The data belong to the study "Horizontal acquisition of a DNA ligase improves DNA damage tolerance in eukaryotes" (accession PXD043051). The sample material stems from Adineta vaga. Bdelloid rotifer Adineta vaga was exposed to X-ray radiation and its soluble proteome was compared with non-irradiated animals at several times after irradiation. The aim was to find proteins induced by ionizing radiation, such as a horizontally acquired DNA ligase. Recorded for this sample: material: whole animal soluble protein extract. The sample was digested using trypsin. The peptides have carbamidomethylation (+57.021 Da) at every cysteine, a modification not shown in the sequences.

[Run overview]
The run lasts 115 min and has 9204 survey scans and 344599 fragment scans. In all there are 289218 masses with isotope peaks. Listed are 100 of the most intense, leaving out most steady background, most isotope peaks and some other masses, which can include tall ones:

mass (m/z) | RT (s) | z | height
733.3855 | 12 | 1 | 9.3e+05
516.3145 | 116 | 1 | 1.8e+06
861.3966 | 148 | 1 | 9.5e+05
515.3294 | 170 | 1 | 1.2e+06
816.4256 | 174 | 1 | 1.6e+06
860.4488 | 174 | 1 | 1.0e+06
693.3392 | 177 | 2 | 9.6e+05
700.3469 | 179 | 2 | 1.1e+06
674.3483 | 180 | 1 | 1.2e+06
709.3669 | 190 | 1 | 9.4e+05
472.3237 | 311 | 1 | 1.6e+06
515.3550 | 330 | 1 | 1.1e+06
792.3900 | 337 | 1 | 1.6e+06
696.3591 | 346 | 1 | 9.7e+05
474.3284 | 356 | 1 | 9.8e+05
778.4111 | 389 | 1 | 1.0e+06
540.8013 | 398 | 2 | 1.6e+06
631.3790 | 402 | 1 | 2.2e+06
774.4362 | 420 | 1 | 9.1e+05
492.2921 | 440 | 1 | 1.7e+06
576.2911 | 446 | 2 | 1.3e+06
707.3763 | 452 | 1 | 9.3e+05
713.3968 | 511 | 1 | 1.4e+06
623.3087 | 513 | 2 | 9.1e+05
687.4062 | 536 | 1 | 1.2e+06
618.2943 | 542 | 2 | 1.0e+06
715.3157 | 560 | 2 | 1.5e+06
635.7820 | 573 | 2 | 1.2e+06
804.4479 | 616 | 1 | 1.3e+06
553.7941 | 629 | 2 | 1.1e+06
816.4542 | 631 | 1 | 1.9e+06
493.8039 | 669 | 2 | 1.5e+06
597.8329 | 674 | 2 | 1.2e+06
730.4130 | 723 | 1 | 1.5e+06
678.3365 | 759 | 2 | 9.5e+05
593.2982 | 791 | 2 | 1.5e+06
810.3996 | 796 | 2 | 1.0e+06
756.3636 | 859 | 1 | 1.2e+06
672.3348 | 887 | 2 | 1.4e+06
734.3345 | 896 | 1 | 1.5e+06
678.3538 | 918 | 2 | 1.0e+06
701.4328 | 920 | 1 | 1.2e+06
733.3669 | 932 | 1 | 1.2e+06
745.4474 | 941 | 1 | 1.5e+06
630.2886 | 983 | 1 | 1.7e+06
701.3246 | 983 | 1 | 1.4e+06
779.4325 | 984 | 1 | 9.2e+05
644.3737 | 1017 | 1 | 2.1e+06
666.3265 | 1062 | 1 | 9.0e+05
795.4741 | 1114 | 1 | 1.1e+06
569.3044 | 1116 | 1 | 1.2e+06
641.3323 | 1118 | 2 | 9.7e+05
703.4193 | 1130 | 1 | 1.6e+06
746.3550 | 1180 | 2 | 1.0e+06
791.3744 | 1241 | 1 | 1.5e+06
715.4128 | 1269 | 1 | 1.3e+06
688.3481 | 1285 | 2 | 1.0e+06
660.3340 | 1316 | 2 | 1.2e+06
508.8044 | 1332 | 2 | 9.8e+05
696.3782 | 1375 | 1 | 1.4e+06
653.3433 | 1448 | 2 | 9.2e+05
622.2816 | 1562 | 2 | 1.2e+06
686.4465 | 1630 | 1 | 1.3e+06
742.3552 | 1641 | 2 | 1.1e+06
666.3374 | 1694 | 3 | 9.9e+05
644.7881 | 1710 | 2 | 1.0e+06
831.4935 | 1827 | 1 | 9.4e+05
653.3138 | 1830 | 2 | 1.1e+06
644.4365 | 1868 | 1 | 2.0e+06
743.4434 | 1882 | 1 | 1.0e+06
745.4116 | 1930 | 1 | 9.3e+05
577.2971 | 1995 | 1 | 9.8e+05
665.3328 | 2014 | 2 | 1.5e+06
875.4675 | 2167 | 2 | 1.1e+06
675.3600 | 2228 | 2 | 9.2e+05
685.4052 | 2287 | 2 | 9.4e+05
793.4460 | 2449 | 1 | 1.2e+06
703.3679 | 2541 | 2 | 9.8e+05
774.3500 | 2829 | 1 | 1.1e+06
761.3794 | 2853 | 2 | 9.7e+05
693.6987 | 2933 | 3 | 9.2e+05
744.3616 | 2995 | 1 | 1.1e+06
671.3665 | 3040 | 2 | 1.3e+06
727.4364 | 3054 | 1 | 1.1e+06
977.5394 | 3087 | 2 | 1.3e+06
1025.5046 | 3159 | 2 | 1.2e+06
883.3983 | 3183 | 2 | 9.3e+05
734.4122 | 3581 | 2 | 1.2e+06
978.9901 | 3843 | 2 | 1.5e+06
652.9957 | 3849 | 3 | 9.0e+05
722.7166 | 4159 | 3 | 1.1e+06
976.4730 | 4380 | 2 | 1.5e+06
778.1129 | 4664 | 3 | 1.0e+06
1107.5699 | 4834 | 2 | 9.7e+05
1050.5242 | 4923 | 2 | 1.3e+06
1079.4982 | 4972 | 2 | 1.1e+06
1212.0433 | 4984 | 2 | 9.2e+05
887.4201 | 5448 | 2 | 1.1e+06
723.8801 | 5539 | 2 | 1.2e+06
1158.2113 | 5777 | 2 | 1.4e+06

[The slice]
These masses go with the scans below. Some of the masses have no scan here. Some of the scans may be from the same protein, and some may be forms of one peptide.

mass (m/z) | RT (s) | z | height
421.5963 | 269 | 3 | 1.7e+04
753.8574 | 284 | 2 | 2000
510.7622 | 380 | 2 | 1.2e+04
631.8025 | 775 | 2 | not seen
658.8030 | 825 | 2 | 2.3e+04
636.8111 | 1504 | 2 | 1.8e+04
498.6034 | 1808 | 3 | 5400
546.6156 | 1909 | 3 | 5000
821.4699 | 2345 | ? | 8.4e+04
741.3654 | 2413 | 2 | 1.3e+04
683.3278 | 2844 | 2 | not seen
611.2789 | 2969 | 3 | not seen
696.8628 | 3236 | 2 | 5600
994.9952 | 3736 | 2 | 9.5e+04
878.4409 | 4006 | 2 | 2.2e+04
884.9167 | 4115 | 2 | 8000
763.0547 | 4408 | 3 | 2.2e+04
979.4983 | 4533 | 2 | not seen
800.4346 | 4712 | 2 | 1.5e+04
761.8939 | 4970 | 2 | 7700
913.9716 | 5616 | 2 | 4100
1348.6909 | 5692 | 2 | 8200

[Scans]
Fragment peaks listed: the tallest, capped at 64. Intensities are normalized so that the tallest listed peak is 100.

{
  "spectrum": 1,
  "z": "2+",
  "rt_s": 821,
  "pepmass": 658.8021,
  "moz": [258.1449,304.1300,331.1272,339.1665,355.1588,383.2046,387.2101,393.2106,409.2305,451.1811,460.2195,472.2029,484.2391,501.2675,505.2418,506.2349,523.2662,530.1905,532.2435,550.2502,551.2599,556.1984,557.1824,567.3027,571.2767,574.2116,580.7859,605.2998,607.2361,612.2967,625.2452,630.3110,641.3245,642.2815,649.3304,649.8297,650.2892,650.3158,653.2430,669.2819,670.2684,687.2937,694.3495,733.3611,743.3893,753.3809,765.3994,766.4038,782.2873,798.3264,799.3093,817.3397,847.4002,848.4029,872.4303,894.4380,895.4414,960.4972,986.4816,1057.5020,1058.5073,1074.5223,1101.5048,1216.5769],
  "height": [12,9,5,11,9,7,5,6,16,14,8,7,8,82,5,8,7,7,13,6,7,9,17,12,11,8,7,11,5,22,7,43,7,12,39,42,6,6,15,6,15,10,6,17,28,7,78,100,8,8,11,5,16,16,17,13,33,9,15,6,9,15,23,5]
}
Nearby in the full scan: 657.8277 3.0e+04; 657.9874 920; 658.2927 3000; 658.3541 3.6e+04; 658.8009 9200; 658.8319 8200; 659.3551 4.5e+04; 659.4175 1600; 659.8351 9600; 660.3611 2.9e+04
Peptide call: QSNDELEPEQK 0.95
Labelled peaks: {"501.2675": "y(4)", "630.3110": "y(5)", "743.3893": "y(6)", "1101.5048": "y(9)", "612.2967": "y(5)-H2O", "872.4303": "y(7)", "557.1824": "b(5)-NH3", "670.2684": "b(6)-NH3", "258.1449": "y(2)-NH3", "799.3093": "b(7)-NH3", "687.2937": "b(6)", "556.1984": "b(5)-H2O", "355.1588": "internal PEQ", "484.2391": "y(4)-NH3", "574.2116": "b(5)", "798.3264": "b(7)-H2O", "551.2599": "y(9) 2+", "472.2029": "internal NDEL", "669.2819": "b(6)-H2O", "650.2892": "parent-NH3 2+"}

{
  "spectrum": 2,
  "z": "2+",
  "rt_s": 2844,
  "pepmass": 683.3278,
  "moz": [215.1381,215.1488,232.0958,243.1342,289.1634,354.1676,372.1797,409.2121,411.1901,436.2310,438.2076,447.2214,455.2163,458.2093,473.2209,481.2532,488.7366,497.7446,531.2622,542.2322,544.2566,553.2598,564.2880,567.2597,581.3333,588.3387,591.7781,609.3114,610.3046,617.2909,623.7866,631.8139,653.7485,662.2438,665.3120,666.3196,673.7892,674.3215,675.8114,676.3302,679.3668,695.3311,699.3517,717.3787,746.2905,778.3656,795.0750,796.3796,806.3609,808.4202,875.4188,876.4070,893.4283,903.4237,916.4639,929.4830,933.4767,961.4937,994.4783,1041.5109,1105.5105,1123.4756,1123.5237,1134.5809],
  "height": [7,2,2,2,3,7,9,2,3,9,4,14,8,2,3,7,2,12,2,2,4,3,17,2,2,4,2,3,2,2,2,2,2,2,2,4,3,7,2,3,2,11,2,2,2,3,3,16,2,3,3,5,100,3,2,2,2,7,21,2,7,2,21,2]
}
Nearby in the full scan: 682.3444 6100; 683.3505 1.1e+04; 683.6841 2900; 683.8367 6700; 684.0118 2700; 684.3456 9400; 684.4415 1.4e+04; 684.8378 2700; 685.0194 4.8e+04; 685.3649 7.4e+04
Peptide call: EIETPTMQFGGR 0.99
Labelled peaks: {"893.4283": "y(8)", "994.4783": "y(9)", "1123.5237": "y(10)", "564.2880": "y(5)", "796.3796": "y(7)", "447.2214": "y(8) 2+", "497.7446": "y(9) 2+", "695.3311": "y(6)", "372.1797": "b(3)", "436.2310": "y(4)", "455.2163": "b(4)-H2O", "215.1381": "a(2)", "674.3215": "parent-H2O 2+", "1105.5105": "y(10)-H2O", "354.1676": "b(3)-H2O", "876.4070": "y(8)-NH3", "438.2076": "y(8)-H2O 2+", "289.1634": "y(3)", "473.2209": "b(4)", "778.3656": "y(7)-H2O", "875.4188": "y(8)-H2O", "553.2598": "y(10)-H2O 2+", "243.1342": "b(2)", "458.2093": "internal PTMQ", "488.7366": "y(9)-H2O 2+"}

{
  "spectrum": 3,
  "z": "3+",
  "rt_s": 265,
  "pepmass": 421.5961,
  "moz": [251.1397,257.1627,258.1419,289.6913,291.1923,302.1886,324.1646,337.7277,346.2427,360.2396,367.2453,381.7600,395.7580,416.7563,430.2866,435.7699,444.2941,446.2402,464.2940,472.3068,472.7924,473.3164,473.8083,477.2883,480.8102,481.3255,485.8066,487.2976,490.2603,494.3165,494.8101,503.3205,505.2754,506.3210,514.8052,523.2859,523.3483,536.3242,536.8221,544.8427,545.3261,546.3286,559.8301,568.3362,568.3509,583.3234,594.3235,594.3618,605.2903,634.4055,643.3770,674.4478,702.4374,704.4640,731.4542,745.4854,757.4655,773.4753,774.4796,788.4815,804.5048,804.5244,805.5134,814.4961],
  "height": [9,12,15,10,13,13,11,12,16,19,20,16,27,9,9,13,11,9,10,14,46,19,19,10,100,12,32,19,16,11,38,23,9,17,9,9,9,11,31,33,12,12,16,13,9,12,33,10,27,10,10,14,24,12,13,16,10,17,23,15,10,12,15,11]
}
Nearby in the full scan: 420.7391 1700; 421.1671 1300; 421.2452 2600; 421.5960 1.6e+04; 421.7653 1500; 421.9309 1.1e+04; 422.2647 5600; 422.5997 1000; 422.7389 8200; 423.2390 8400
Peptide call: no reliable match

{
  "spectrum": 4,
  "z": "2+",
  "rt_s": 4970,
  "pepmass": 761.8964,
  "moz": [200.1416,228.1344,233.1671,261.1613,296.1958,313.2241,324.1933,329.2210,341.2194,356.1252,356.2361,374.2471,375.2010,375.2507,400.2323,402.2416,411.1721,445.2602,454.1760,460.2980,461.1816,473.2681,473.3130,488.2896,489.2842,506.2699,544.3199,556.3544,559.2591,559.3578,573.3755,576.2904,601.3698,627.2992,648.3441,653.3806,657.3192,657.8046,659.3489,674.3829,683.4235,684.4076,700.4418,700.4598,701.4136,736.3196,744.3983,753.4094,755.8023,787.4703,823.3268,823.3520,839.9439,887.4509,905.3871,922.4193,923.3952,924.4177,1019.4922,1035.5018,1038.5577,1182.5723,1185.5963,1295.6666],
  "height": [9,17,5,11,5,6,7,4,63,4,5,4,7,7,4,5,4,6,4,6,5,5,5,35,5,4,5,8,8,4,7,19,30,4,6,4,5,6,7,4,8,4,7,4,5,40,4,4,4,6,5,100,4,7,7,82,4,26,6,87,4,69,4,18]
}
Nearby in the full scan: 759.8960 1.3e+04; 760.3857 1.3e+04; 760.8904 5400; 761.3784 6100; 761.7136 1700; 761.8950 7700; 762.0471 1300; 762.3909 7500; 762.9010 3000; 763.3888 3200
Peptide call: NLLFLVSCNWTR 0.95
Labelled peaks: {"823.3520": "y(6)", "1035.5018": "y(8)", "922.4193": "y(7)", "1182.5723": "y(9)", "341.2194": "b(3)", "736.3196": "y(5)", "488.2896": "b(4)", "601.3698": "b(5)", "576.2904": "y(4)", "1295.6666": "y(10)", "228.1344": "b(2)", "261.1613": "internal LF", "200.1416": "a(2)", "683.4235": "b(6)-NH3", "559.2591": "y(4)-NH3", "573.3755": "a(5)", "905.3871": "y(7)-NH3", "700.4418": "b(6)", "324.1933": "b(3)-NH3", "787.4703": "b(7)", "313.2241": "a(3)", "473.3130": "internal LFLV", "461.1816": "internal VSCN", "233.1671": "internal LF-CO", "374.2471": "internal LLF"}

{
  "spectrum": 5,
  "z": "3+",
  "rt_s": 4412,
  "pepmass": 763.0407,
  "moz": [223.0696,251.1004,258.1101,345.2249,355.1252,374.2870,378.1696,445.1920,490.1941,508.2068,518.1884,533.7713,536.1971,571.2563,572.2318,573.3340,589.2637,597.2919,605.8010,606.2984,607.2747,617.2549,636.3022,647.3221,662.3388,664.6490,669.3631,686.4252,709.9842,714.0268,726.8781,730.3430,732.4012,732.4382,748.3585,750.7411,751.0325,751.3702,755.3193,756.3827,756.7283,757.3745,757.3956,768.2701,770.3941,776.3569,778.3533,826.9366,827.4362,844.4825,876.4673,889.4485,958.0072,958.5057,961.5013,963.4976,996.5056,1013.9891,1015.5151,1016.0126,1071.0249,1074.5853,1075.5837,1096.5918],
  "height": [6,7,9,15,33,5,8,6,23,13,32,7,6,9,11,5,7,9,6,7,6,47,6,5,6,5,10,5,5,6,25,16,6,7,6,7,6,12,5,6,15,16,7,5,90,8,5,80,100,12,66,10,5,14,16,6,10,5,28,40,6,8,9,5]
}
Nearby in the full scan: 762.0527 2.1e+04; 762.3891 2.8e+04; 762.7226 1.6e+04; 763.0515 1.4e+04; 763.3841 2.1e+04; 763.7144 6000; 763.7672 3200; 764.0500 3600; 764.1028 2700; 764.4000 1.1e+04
Peptide call: EQDYVISDELNHASIIDGIR 0.75; else other 0.25
Labelled peaks: {"827.4362": "y(15) 2+ iso1", "770.3941": "y(14) 2+", "826.9366": "y(15) 2+", "876.4673": "y(16) 2+", "617.2549": "b(5)-H2O", "1016.0126": "y(18) 2+ iso1", "355.1252": "b(3)-H2O", "518.1884": "b(4)-H2O", "1015.5151": "y(18) 2+", "726.8781": "y(13) 2+", "730.3430": "b(6)-H2O", "757.3745": "parent-NH3 3+", "345.2249": "y(3)", "508.2068": "a(4)", "844.4825": "y(8)", "669.3631": "y(12) 2+", "258.1101": "b(2)", "378.1696": "internal DYV", "445.1920": "internal ISDE", "536.1971": "b(4)", "1071.0249": "y(19)-NH3 2+", "748.3585": "b(6)", "686.4252": "y(6)", "958.0072": "y(17) 2+", "573.3340": "y(5)"}

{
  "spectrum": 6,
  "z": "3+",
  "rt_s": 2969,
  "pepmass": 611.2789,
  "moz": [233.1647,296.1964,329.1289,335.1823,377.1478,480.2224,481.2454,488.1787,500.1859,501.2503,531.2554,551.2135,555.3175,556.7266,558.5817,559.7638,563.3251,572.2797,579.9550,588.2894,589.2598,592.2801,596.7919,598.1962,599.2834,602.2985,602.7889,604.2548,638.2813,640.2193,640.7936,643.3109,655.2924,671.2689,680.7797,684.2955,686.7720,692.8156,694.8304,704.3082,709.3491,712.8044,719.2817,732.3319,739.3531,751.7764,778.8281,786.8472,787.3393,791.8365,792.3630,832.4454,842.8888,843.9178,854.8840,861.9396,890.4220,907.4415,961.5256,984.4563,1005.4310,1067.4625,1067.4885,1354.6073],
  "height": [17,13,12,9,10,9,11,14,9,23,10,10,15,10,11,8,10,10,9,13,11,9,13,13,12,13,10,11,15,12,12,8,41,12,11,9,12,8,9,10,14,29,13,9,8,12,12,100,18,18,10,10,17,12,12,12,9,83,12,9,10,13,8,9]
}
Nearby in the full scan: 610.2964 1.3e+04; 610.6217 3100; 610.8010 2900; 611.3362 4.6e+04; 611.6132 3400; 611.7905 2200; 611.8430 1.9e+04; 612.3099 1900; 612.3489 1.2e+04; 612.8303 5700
Peptide call: FLFDNQCPAHTYYR 0.99
Labelled peaks: {"907.4415": "y(7)", "655.2924": "y(10) 2+", "712.8044": "y(11) 2+", "501.2503": "y(3)", "842.8888": "y(13) 2+", "233.1647": "a(2)", "602.2985": "y(4)", "1067.4625": "y(8)", "329.1289": "internal CPA", "589.2598": "y(9)-H2O 2+", "377.1478": "internal FDN", "792.3630": "y(6)-H2O", "1005.4310": "b(8)-NH3", "890.4220": "y(7)-NH3", "739.3531": "y(5)"}

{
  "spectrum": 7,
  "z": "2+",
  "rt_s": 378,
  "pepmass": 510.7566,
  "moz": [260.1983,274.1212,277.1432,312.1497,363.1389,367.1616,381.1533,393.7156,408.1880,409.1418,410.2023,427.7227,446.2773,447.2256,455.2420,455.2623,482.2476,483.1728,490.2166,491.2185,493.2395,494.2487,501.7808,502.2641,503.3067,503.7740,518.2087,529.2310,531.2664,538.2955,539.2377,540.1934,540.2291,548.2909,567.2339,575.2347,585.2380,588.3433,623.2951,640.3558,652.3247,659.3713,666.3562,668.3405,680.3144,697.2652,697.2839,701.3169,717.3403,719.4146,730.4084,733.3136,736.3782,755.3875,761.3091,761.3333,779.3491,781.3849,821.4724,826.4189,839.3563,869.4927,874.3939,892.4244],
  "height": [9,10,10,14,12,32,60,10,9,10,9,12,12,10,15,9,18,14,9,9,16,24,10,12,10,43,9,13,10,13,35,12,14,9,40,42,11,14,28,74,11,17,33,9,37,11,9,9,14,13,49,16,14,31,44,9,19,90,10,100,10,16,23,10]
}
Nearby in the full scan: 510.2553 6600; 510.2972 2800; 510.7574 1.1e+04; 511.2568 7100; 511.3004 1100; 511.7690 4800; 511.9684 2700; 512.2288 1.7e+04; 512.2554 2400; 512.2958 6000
Peptide call: GHADHGWLK 0.99
Labelled peaks: {"826.4189": "y(7)", "640.3558": "y(5)", "381.1533": "b(4)", "761.3091": "b(7)", "575.2347": "b(6)", "755.3875": "y(6)", "494.2487": "internal HGWL", "874.3939": "b(8)", "482.2476": "y(8) 2+", "733.3136": "a(7)", "363.1389": "b(4)-H2O", "446.2773": "y(3)", "503.3067": "y(4)", "518.2087": "b(5)", "490.2166": "a(5)", "260.1983": "y(2)"}

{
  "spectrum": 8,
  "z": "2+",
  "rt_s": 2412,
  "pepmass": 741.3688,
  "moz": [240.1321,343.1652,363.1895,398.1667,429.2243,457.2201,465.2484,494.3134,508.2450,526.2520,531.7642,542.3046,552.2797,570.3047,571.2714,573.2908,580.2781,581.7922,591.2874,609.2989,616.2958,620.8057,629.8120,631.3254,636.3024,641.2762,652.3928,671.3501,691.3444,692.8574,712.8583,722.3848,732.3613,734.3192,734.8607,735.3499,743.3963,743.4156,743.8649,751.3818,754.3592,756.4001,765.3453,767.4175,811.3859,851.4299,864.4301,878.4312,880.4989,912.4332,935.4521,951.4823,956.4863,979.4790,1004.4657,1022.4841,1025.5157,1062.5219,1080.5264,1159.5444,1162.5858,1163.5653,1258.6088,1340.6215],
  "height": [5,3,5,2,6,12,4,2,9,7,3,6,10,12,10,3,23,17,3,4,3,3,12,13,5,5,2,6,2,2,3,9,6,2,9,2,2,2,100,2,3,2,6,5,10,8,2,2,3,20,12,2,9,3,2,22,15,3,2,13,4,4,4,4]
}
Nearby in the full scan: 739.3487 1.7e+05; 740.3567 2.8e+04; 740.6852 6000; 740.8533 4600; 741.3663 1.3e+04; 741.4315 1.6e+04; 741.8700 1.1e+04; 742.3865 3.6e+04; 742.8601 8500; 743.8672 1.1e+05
Peptide call: unassigned

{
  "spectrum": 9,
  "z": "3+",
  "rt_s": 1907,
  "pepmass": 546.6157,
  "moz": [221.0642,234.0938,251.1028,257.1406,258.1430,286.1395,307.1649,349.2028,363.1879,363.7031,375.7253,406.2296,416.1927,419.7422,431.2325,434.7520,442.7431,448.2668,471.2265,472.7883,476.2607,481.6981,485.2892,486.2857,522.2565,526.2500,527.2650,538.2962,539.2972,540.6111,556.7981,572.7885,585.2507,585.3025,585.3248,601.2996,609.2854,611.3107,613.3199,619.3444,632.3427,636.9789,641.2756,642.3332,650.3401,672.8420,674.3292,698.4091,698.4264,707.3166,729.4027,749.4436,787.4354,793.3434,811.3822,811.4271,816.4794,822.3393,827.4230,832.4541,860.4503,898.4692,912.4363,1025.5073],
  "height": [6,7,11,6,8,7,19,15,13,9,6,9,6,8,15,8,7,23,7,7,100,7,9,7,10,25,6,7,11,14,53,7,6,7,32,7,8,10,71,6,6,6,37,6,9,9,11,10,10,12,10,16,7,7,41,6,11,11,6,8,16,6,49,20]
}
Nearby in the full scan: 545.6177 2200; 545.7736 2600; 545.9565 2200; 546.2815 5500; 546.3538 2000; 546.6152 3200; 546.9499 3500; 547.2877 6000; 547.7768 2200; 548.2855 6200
Peptide call: unknown

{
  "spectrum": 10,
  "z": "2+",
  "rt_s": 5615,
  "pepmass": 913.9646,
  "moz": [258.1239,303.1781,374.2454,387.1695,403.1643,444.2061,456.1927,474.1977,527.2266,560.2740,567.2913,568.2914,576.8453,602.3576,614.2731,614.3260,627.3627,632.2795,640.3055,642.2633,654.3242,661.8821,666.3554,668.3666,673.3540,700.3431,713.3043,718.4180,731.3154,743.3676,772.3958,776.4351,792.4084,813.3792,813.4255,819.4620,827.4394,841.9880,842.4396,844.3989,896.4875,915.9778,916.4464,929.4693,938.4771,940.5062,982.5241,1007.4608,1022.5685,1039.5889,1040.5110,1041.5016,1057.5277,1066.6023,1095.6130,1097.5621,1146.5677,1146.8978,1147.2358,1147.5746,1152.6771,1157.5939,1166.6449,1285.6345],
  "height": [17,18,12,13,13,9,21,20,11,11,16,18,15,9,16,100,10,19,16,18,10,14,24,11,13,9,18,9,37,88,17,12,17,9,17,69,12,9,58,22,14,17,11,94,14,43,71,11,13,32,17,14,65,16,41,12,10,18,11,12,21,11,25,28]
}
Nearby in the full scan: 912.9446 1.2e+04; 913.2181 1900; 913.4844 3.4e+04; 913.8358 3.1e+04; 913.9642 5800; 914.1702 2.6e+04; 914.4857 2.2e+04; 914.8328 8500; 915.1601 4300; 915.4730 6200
Peptide call: AWESWAIYPSDFLIK at M+1 0.99
Labelled peaks: {"982.5241": "y(8)", "819.4620": "y(7)", "1095.6130": "y(9)", "731.3154": "b(6)", "1166.6449": "y(10)", "844.3989": "b(7)", "456.1927": "b(4)-H2O", "474.1977": "b(4)", "642.2633": "b(5)-H2O", "713.3043": "b(6)-H2O", "258.1239": "b(2)", "403.1643": "internal WES", "673.3540": "internal PSDFLI", "387.1695": "b(3)", "374.2454": "internal FLI", "560.2740": "internal PSDFL", "1007.4608": "b(8)"}

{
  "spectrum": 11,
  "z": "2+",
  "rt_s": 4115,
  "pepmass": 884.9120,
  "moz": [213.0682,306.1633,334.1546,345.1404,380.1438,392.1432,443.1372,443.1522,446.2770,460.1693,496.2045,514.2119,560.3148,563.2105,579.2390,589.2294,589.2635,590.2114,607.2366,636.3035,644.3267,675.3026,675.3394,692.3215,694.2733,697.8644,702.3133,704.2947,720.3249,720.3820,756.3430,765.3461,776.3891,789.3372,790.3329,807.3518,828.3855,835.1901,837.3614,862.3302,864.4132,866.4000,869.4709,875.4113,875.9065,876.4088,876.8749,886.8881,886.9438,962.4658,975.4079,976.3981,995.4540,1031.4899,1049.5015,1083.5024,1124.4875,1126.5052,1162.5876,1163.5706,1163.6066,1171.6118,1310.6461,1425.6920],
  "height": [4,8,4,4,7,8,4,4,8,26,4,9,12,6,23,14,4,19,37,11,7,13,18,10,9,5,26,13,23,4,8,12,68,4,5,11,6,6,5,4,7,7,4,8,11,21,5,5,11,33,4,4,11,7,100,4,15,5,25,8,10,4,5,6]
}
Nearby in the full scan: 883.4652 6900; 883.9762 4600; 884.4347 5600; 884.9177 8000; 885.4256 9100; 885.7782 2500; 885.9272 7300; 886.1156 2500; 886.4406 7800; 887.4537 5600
Peptide call: NTEDFISWTDNSAIR 0.99
Labelled peaks: {"1049.5015": "y(9)", "776.3891": "y(7)", "607.2366": "b(5)", "962.4658": "y(8)", "702.3133": "b(6)-H2O", "460.1693": "b(4)", "1162.5876": "y(10)", "579.2390": "a(5)", "720.3249": "b(6)", "876.4088": "parent-H2O 2+ iso1", "590.2114": "b(5)-NH3", "675.3394": "y(6)", "589.2294": "b(5)-H2O", "560.3148": "y(5)", "875.9065": "parent-H2O 2+", "807.3518": "b(7)", "692.3215": "a(6)", "392.1432": "internal EDF", "446.2770": "y(4)", "1031.4899": "y(9)-H2O", "790.3329": "b(7)-NH3", "976.3981": "b(8)-NH3", "443.1372": "b(4)-NH3", "789.3372": "b(7)-H2O", "345.1404": "b(3)"}

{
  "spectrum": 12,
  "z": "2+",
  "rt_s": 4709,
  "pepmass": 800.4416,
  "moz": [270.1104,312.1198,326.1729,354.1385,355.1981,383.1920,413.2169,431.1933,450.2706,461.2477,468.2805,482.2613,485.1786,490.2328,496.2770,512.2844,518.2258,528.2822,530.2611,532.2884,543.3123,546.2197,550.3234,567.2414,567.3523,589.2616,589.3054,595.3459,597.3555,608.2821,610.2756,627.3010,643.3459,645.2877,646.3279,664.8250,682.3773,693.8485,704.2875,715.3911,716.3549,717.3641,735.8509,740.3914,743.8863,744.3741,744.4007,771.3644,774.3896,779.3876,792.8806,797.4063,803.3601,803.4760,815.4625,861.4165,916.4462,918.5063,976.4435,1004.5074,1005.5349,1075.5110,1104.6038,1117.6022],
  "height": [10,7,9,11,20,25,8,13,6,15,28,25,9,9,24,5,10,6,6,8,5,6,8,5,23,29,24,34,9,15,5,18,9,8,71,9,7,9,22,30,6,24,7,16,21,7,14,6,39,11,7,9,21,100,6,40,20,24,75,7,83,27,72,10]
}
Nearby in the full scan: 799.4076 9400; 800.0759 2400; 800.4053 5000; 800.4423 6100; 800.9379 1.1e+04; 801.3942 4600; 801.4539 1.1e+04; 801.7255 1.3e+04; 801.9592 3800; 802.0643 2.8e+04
Peptide call: IGPDIVSDPAFLVTR 0.99
Labelled peaks: {"803.4760": "y(7)", "1005.5349": "y(9)", "1104.6038": "y(10)", "595.3459": "b(6)", "715.3911": "y(13) 2+", "468.2805": "a(5)", "383.1920": "b(4)", "918.5063": "y(8)", "496.2770": "b(5)", "567.3523": "a(6)", "355.1981": "a(4)", "627.3010": "internal PDIVSD", "431.1933": "internal DPAF", "779.3876": "b(8)-H2O", "270.1104": "internal GPD", "797.4063": "b(8)", "326.1729": "internal PDI", "682.3773": "b(7)"}

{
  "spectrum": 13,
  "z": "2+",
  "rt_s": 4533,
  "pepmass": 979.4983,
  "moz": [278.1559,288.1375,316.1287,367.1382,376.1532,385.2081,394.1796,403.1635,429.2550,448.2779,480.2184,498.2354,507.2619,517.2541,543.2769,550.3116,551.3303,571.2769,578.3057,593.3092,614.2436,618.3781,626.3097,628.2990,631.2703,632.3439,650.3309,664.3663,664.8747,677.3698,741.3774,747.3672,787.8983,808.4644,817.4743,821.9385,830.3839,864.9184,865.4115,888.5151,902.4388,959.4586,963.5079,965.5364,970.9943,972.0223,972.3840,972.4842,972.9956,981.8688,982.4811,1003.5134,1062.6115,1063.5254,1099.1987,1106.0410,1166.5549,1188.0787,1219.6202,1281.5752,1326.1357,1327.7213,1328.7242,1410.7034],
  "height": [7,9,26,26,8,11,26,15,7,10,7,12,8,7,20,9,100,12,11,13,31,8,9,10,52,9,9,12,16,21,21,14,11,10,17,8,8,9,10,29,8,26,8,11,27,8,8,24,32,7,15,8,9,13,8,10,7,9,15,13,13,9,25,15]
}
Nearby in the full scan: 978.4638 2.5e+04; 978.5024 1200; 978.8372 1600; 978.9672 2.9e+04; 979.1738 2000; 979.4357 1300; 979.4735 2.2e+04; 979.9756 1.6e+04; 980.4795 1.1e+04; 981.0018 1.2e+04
Peptide call: WESIDPNEVAAQAVTISK 0.90
Labelled peaks: {"631.2703": "b(5)", "888.5151": "y(9)", "970.9943": "parent-NH3 2+", "316.1287": "b(2)", "817.4743": "y(8)", "403.1635": "b(3)", "664.3663": "y(13) 2+", "498.2354": "b(4)-H2O", "448.2779": "y(4)", "550.3116": "y(11)-NH3 2+", "288.1375": "a(2)", "1327.7213": "y(13)", "618.3781": "y(6)", "821.9385": "y(16) 2+"}
Likely co-fragmented peptide: MVYLGLYDANAGFSPDPK (2+), giving b(3) 394.1796, b(4) 507.2619, y(5) 543.2769, b(6) 677.3698, y(7) 747.3672, y(12) 1281.5752

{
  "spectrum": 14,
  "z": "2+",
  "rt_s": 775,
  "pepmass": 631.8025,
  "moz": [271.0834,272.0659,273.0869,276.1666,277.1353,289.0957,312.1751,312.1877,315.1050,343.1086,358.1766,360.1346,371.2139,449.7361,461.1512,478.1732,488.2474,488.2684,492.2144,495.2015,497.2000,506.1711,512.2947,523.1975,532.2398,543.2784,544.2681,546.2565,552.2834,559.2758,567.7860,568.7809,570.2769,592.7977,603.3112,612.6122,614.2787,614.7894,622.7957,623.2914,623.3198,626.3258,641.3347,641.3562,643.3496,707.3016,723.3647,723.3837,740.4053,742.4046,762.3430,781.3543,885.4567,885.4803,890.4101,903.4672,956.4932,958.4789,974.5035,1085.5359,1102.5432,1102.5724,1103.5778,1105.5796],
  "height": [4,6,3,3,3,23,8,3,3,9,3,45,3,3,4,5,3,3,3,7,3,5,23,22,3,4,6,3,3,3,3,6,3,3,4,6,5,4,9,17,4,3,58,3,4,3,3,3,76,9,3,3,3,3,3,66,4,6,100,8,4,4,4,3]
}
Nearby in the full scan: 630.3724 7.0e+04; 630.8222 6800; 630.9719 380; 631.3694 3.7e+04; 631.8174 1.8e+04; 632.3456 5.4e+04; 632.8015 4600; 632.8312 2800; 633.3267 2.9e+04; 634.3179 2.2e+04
Peptide call: CQAYVETVHR 0.99
Labelled peaks: {"974.5035": "y(8)", "740.4053": "y(6)", "903.4672": "y(7)", "641.3347": "y(5)", "360.1346": "b(3)", "289.0957": "b(2)", "512.2947": "y(4)", "523.1975": "b(4)", "623.2914": "parent-NH3 2+", "622.7957": "parent-H2O 2+", "343.1086": "b(3)-NH3", "312.1751": "y(2)", "1085.5359": "y(9)-NH3", "495.2015": "a(4)", "272.0659": "b(2)-NH3", "506.1711": "b(4)-NH3", "543.2784": "y(9)-NH3 2+", "956.4932": "y(8)-H2O", "1103.5778": "y(9) iso1", "271.0834": "b(2)-H2O", "623.3198": "y(5)-H2O", "1102.5724": "y(9)", "885.4567": "y(7)-H2O", "723.3837": "y(6)-NH3"}

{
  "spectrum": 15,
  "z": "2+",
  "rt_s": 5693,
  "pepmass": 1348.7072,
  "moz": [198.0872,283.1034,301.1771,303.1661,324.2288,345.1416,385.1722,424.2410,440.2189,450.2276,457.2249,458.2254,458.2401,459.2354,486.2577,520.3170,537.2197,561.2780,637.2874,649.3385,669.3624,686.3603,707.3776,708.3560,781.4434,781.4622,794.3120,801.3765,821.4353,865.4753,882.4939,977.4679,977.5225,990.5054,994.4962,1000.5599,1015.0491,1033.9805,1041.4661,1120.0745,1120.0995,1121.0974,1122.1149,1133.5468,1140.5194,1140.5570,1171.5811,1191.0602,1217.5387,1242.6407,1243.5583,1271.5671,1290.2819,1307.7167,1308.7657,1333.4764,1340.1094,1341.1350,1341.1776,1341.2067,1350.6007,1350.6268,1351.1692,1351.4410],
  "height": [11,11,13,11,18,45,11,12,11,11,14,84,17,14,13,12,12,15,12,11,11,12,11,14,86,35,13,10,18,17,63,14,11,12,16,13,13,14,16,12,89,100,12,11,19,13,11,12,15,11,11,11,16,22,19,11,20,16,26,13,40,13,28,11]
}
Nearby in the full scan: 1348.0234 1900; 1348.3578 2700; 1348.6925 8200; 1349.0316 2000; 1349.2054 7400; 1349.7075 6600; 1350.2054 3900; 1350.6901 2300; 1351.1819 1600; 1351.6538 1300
Peptide call: none found

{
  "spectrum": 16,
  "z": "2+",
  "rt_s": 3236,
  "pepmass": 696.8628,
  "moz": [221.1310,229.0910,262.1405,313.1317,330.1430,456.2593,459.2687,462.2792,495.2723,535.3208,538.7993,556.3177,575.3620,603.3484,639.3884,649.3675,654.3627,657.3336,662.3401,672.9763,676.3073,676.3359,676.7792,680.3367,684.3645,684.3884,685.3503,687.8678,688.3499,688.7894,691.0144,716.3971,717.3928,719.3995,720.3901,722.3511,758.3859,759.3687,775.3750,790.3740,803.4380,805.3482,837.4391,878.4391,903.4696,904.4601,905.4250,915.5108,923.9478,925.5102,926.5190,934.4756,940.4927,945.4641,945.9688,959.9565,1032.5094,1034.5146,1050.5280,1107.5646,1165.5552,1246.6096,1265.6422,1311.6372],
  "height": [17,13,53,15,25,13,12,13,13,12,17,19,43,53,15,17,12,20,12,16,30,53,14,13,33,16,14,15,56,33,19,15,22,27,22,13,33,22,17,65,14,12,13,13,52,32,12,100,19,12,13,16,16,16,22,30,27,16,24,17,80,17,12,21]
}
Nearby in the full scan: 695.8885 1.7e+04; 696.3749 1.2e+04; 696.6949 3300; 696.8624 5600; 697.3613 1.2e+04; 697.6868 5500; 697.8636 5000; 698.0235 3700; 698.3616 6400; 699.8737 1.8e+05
Peptide call: KVDFINWEVDK 0.99
Labelled peaks: {"1165.5552": "y(9)", "790.3740": "y(6)", "688.3499": "parent-NH3 2+", "603.3484": "b(5)", "676.3359": "y(5)", "262.1405": "y(2)", "903.4696": "b(7)", "1032.5094": "b(8)", "1050.5280": "y(8)", "717.3928": "b(6)", "1246.6096": "b(10)"}

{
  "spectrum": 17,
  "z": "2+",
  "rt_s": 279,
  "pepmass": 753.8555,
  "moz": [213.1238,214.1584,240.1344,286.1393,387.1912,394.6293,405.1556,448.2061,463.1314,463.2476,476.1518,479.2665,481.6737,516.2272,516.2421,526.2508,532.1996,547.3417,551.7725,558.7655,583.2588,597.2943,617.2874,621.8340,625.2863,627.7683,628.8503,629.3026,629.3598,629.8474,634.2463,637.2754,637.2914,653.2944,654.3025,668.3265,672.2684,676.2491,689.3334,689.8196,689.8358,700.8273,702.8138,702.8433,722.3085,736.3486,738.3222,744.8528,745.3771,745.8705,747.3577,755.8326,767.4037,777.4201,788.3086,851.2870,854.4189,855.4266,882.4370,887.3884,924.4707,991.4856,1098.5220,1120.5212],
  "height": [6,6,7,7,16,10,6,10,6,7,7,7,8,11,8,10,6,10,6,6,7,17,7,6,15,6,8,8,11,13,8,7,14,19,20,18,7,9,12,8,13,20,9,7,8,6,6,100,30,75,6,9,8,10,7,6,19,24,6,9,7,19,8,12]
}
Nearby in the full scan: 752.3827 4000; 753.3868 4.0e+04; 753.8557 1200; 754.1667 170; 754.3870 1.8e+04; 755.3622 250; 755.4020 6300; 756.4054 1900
Peptide call: EKEEHSIGAYESK 0.75; else other 0.25
Labelled peaks: {"744.8528": "parent-H2O 2+", "654.3025": "y(6)", "991.4856": "y(9)", "854.4189": "y(8)", "653.2944": "b(5)", "597.2943": "y(5)", "387.1912": "b(3)", "625.2863": "y(11) 2+", "637.2914": "b(11) 2+", "689.8358": "y(12) 2+ iso1", "1120.5212": "y(10)", "689.3334": "y(12) 2+", "516.2272": "b(4)", "526.2508": "y(4)", "767.4037": "y(7)", "722.3085": "b(6)-H2O", "637.2754": "y(6)-NH3", "240.1344": "b(2)-H2O", "551.7725": "y(10)-H2O 2+"}

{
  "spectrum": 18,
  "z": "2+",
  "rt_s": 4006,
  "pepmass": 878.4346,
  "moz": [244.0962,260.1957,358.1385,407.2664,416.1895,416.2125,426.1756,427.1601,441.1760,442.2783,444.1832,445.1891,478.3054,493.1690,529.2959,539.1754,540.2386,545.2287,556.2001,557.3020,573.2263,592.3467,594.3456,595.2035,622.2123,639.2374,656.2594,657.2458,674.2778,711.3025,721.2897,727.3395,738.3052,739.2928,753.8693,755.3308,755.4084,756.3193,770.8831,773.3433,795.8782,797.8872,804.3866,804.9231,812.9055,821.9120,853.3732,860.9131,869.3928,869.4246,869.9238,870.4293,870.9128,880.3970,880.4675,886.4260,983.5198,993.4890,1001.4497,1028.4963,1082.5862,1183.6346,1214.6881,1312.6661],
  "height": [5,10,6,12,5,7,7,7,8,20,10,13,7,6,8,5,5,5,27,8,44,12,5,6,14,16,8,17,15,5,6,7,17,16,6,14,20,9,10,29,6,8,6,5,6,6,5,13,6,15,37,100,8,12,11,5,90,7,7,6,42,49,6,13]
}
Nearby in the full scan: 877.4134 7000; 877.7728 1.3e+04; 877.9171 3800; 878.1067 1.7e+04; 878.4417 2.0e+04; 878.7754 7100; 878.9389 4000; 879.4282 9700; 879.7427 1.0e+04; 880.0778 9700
Peptide call: NTNNETVIDYNAFLK 0.99
Labelled peaks: {"870.4293": "y(7)", "983.5198": "y(8)", "1183.6346": "y(10)", "573.2263": "b(5)", "1082.5862": "y(9)", "869.9238": "parent-NH3 2+", "773.3433": "b(7)", "556.2001": "b(5)-NH3", "755.4084": "y(6)", "657.2458": "b(6)-NH3", "869.4246": "parent-H2O 2+", "674.2778": "b(6)", "755.3308": "b(7)-H2O", "1312.6661": "y(11)", "592.3467": "y(5)", "407.2664": "y(3)", "770.8831": "y(13) 2+", "260.1957": "y(2)", "444.1832": "b(4)", "756.3193": "b(7)-NH3", "656.2594": "b(6)-H2O", "426.1756": "b(4)-H2O", "427.1601": "b(4)-NH3", "478.3054": "y(4)", "1001.4497": "b(9)", "358.1385": "internal NNE", "869.3928": "b(8)-NH3", "812.9055": "y(14)-NH3 2+", "545.2287": "a(5)", "416.1895": "a(4)", "886.4260": "b(8)"}

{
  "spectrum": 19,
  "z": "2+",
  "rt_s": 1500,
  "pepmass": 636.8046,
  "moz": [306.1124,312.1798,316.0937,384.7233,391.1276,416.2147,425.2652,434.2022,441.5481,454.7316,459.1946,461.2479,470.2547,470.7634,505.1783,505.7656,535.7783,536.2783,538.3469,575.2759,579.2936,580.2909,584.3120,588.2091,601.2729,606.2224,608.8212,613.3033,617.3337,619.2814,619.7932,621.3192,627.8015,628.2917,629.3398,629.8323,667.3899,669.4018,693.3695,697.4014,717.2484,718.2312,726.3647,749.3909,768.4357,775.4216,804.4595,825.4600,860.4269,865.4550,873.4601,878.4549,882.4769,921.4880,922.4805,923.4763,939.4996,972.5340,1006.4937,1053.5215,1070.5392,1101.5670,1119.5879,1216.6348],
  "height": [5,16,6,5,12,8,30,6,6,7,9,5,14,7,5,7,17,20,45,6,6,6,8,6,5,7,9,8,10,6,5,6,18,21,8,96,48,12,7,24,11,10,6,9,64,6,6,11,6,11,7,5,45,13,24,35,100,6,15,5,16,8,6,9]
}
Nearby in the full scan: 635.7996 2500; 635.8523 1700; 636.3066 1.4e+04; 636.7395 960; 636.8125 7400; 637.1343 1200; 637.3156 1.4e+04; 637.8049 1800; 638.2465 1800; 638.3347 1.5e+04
Peptide call: DSMGNTEIIHR 0.99
Labelled peaks: {"939.4996": "y(8)", "768.4357": "y(6)", "667.3899": "y(5)", "882.4769": "y(7)", "538.3469": "y(4)", "425.2652": "y(3)", "922.4805": "y(8)-NH3", "628.2917": "parent-NH3 2+", "536.2783": "y(9) 2+ iso1", "627.8015": "parent-H2O 2+", "535.7783": "y(9) 2+", "312.1798": "y(2)", "1070.5392": "y(9)", "470.2547": "y(8) 2+", "921.4880": "y(8)-H2O", "391.1276": "b(4)", "717.2484": "b(7)-H2O", "865.4550": "y(7)-NH3", "718.2312": "b(7)-NH3", "606.2224": "b(6)", "316.0937": "b(3)-H2O", "579.2936": "y(10) 2+", "588.2091": "b(6)-H2O", "461.2479": "y(8)-H2O 2+", "306.1124": "a(3)", "505.1783": "b(5)", "1053.5215": "y(9)-NH3", "384.7233": "y(6) 2+"}

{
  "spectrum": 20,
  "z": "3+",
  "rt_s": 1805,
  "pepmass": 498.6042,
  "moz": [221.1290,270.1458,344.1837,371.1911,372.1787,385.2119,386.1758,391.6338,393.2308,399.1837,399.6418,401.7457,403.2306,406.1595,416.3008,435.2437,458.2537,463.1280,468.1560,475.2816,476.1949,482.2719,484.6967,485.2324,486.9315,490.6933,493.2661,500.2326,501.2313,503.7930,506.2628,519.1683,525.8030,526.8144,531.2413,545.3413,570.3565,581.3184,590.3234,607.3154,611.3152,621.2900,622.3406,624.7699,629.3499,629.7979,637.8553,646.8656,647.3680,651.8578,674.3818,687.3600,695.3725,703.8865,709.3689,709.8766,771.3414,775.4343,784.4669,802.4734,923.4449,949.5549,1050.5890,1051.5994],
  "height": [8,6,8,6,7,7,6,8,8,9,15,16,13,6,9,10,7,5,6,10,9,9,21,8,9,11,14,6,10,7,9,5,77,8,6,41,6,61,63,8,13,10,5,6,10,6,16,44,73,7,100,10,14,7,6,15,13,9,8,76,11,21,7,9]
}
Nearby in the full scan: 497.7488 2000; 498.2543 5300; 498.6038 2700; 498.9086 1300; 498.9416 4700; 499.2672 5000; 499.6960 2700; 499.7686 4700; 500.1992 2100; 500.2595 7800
Peptide call: SNLETFKEELKR 0.99
Labelled peaks: {"674.3818": "y(5)", "525.8030": "y(8) 2+", "802.4734": "y(6)", "590.3234": "y(9) 2+", "581.3184": "y(9)-H2O 2+", "646.8656": "y(10) 2+", "545.3413": "y(4)", "949.5549": "y(7)", "637.8553": "y(10)-H2O 2+", "401.7457": "y(6) 2+", "695.3725": "y(11)-NH3 2+", "475.2816": "y(7) 2+", "1051.5994": "y(8) iso1", "416.3008": "y(3)", "506.2628": "internal ETFK", "393.2308": "y(6)-NH3 2+", "344.1837": "internal LET", "784.4669": "y(6)-H2O", "1050.5890": "y(8)", "703.8865": "y(11) 2+", "372.1787": "internal EEL", "531.2413": "b(9)-NH3 2+"}

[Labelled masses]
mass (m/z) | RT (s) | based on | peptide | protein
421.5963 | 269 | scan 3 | unknown | -
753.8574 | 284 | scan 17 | EKEEHSIGAYESK (uncertain) | -
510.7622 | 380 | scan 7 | GHADHGWLK | Uncharacterized protein (A0A816DZ35)
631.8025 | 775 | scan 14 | CQAYVETVHR | Protein-lysine N-methyltransferase XAT740_LOCUS48688 (A0A816BJT1)
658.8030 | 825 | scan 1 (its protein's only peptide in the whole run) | QSNDELEPEQK | RRM domain-containing protein (A0A815A560) (rests on one peptide)
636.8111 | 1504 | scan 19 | DSMGNTEIIHR | Uncharacterized protein (A0A816DZ35)
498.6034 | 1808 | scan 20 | SNLETFKEELKR | U2 snRNP-associated SURP motif-containing protein (A0A814CH62)
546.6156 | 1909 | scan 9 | unknown | -
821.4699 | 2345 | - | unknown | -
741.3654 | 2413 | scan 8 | unknown | -
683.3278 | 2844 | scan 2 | EIETPTMQFGGR | Protein-lysine N-methyltransferase XAT740_LOCUS48688 (A0A816BJT1)
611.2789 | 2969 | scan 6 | FLFDNQCPAHTYYR | U2 snRNP-associated SURP motif-containing protein (A0A814CH62)
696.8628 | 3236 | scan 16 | KVDFINWEVDK | Small ribosomal subunit protein uS4 N-terminal domain-containing protein (A0A813PKS4)
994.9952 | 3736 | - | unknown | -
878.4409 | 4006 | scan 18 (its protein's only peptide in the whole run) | NTNNETVIDYNAFLK | Uncharacterized protein (A0A813S2D5) (rests on one peptide)
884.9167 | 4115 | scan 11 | NTEDFISWTDNSAIR | Small ribosomal subunit protein uS4 N-terminal domain-containing protein (A0A813PKS4)
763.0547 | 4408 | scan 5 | EQDYVISDELNHASIIDGIR (uncertain) | -
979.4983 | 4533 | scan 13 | WESIDPNEVAAQAVTISK | U2 snRNP-associated SURP motif-containing protein (A0A814CH62)
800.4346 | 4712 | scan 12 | IGPDIVSDPAFLVTR | Small ribosomal subunit protein uS4 N-terminal domain-containing protein (A0A813PKS4)
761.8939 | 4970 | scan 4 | NLLFLVSCNWTR | Protein-lysine N-methyltransferase XAT740_LOCUS48688 (A0A816BJT1)
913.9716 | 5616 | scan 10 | AWESWAIYPSDFLIK at M+1 | U2 snRNP-associated SURP motif-containing protein (A0A814CH62)
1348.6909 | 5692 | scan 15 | unknown | -

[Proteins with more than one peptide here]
- Scans 2, 4 and 14: 3 peptides of Protein-lysine N-methyltransferase XAT740_LOCUS48688 (XAT740_LOCUS48688, A0A816BJT1, Adineta ricciae). These scans cover residues 263-272, 276-287 and 303-314 of its 328 residues.
- Scans 6, 10, 13 and 20: 4 peptides of U2 snRNP-associated SURP motif-containing protein (EDS130_LOCUS13214, A0A814CH62, Adineta ricciae). These scans cover residues 152-163, 403-416, 631-645 and 751-768 of its 992 residues.
- Scans 7 and 19: 2 peptides of Uncharacterized protein (EDS130_LOCUS16287, A0A816DZ35, Adineta ricciae). These scans cover residues 16-24 and 82-92 of its 253 residues.
- Scans 11, 12 and 16: 3 peptides of Small ribosomal subunit protein uS4 N-terminal domain-containing protein (EDS130_LOCUS2588, A0A813PKS4, Adineta ricciae). These scans cover residues 15-25 and 137-166 of its 180 residues.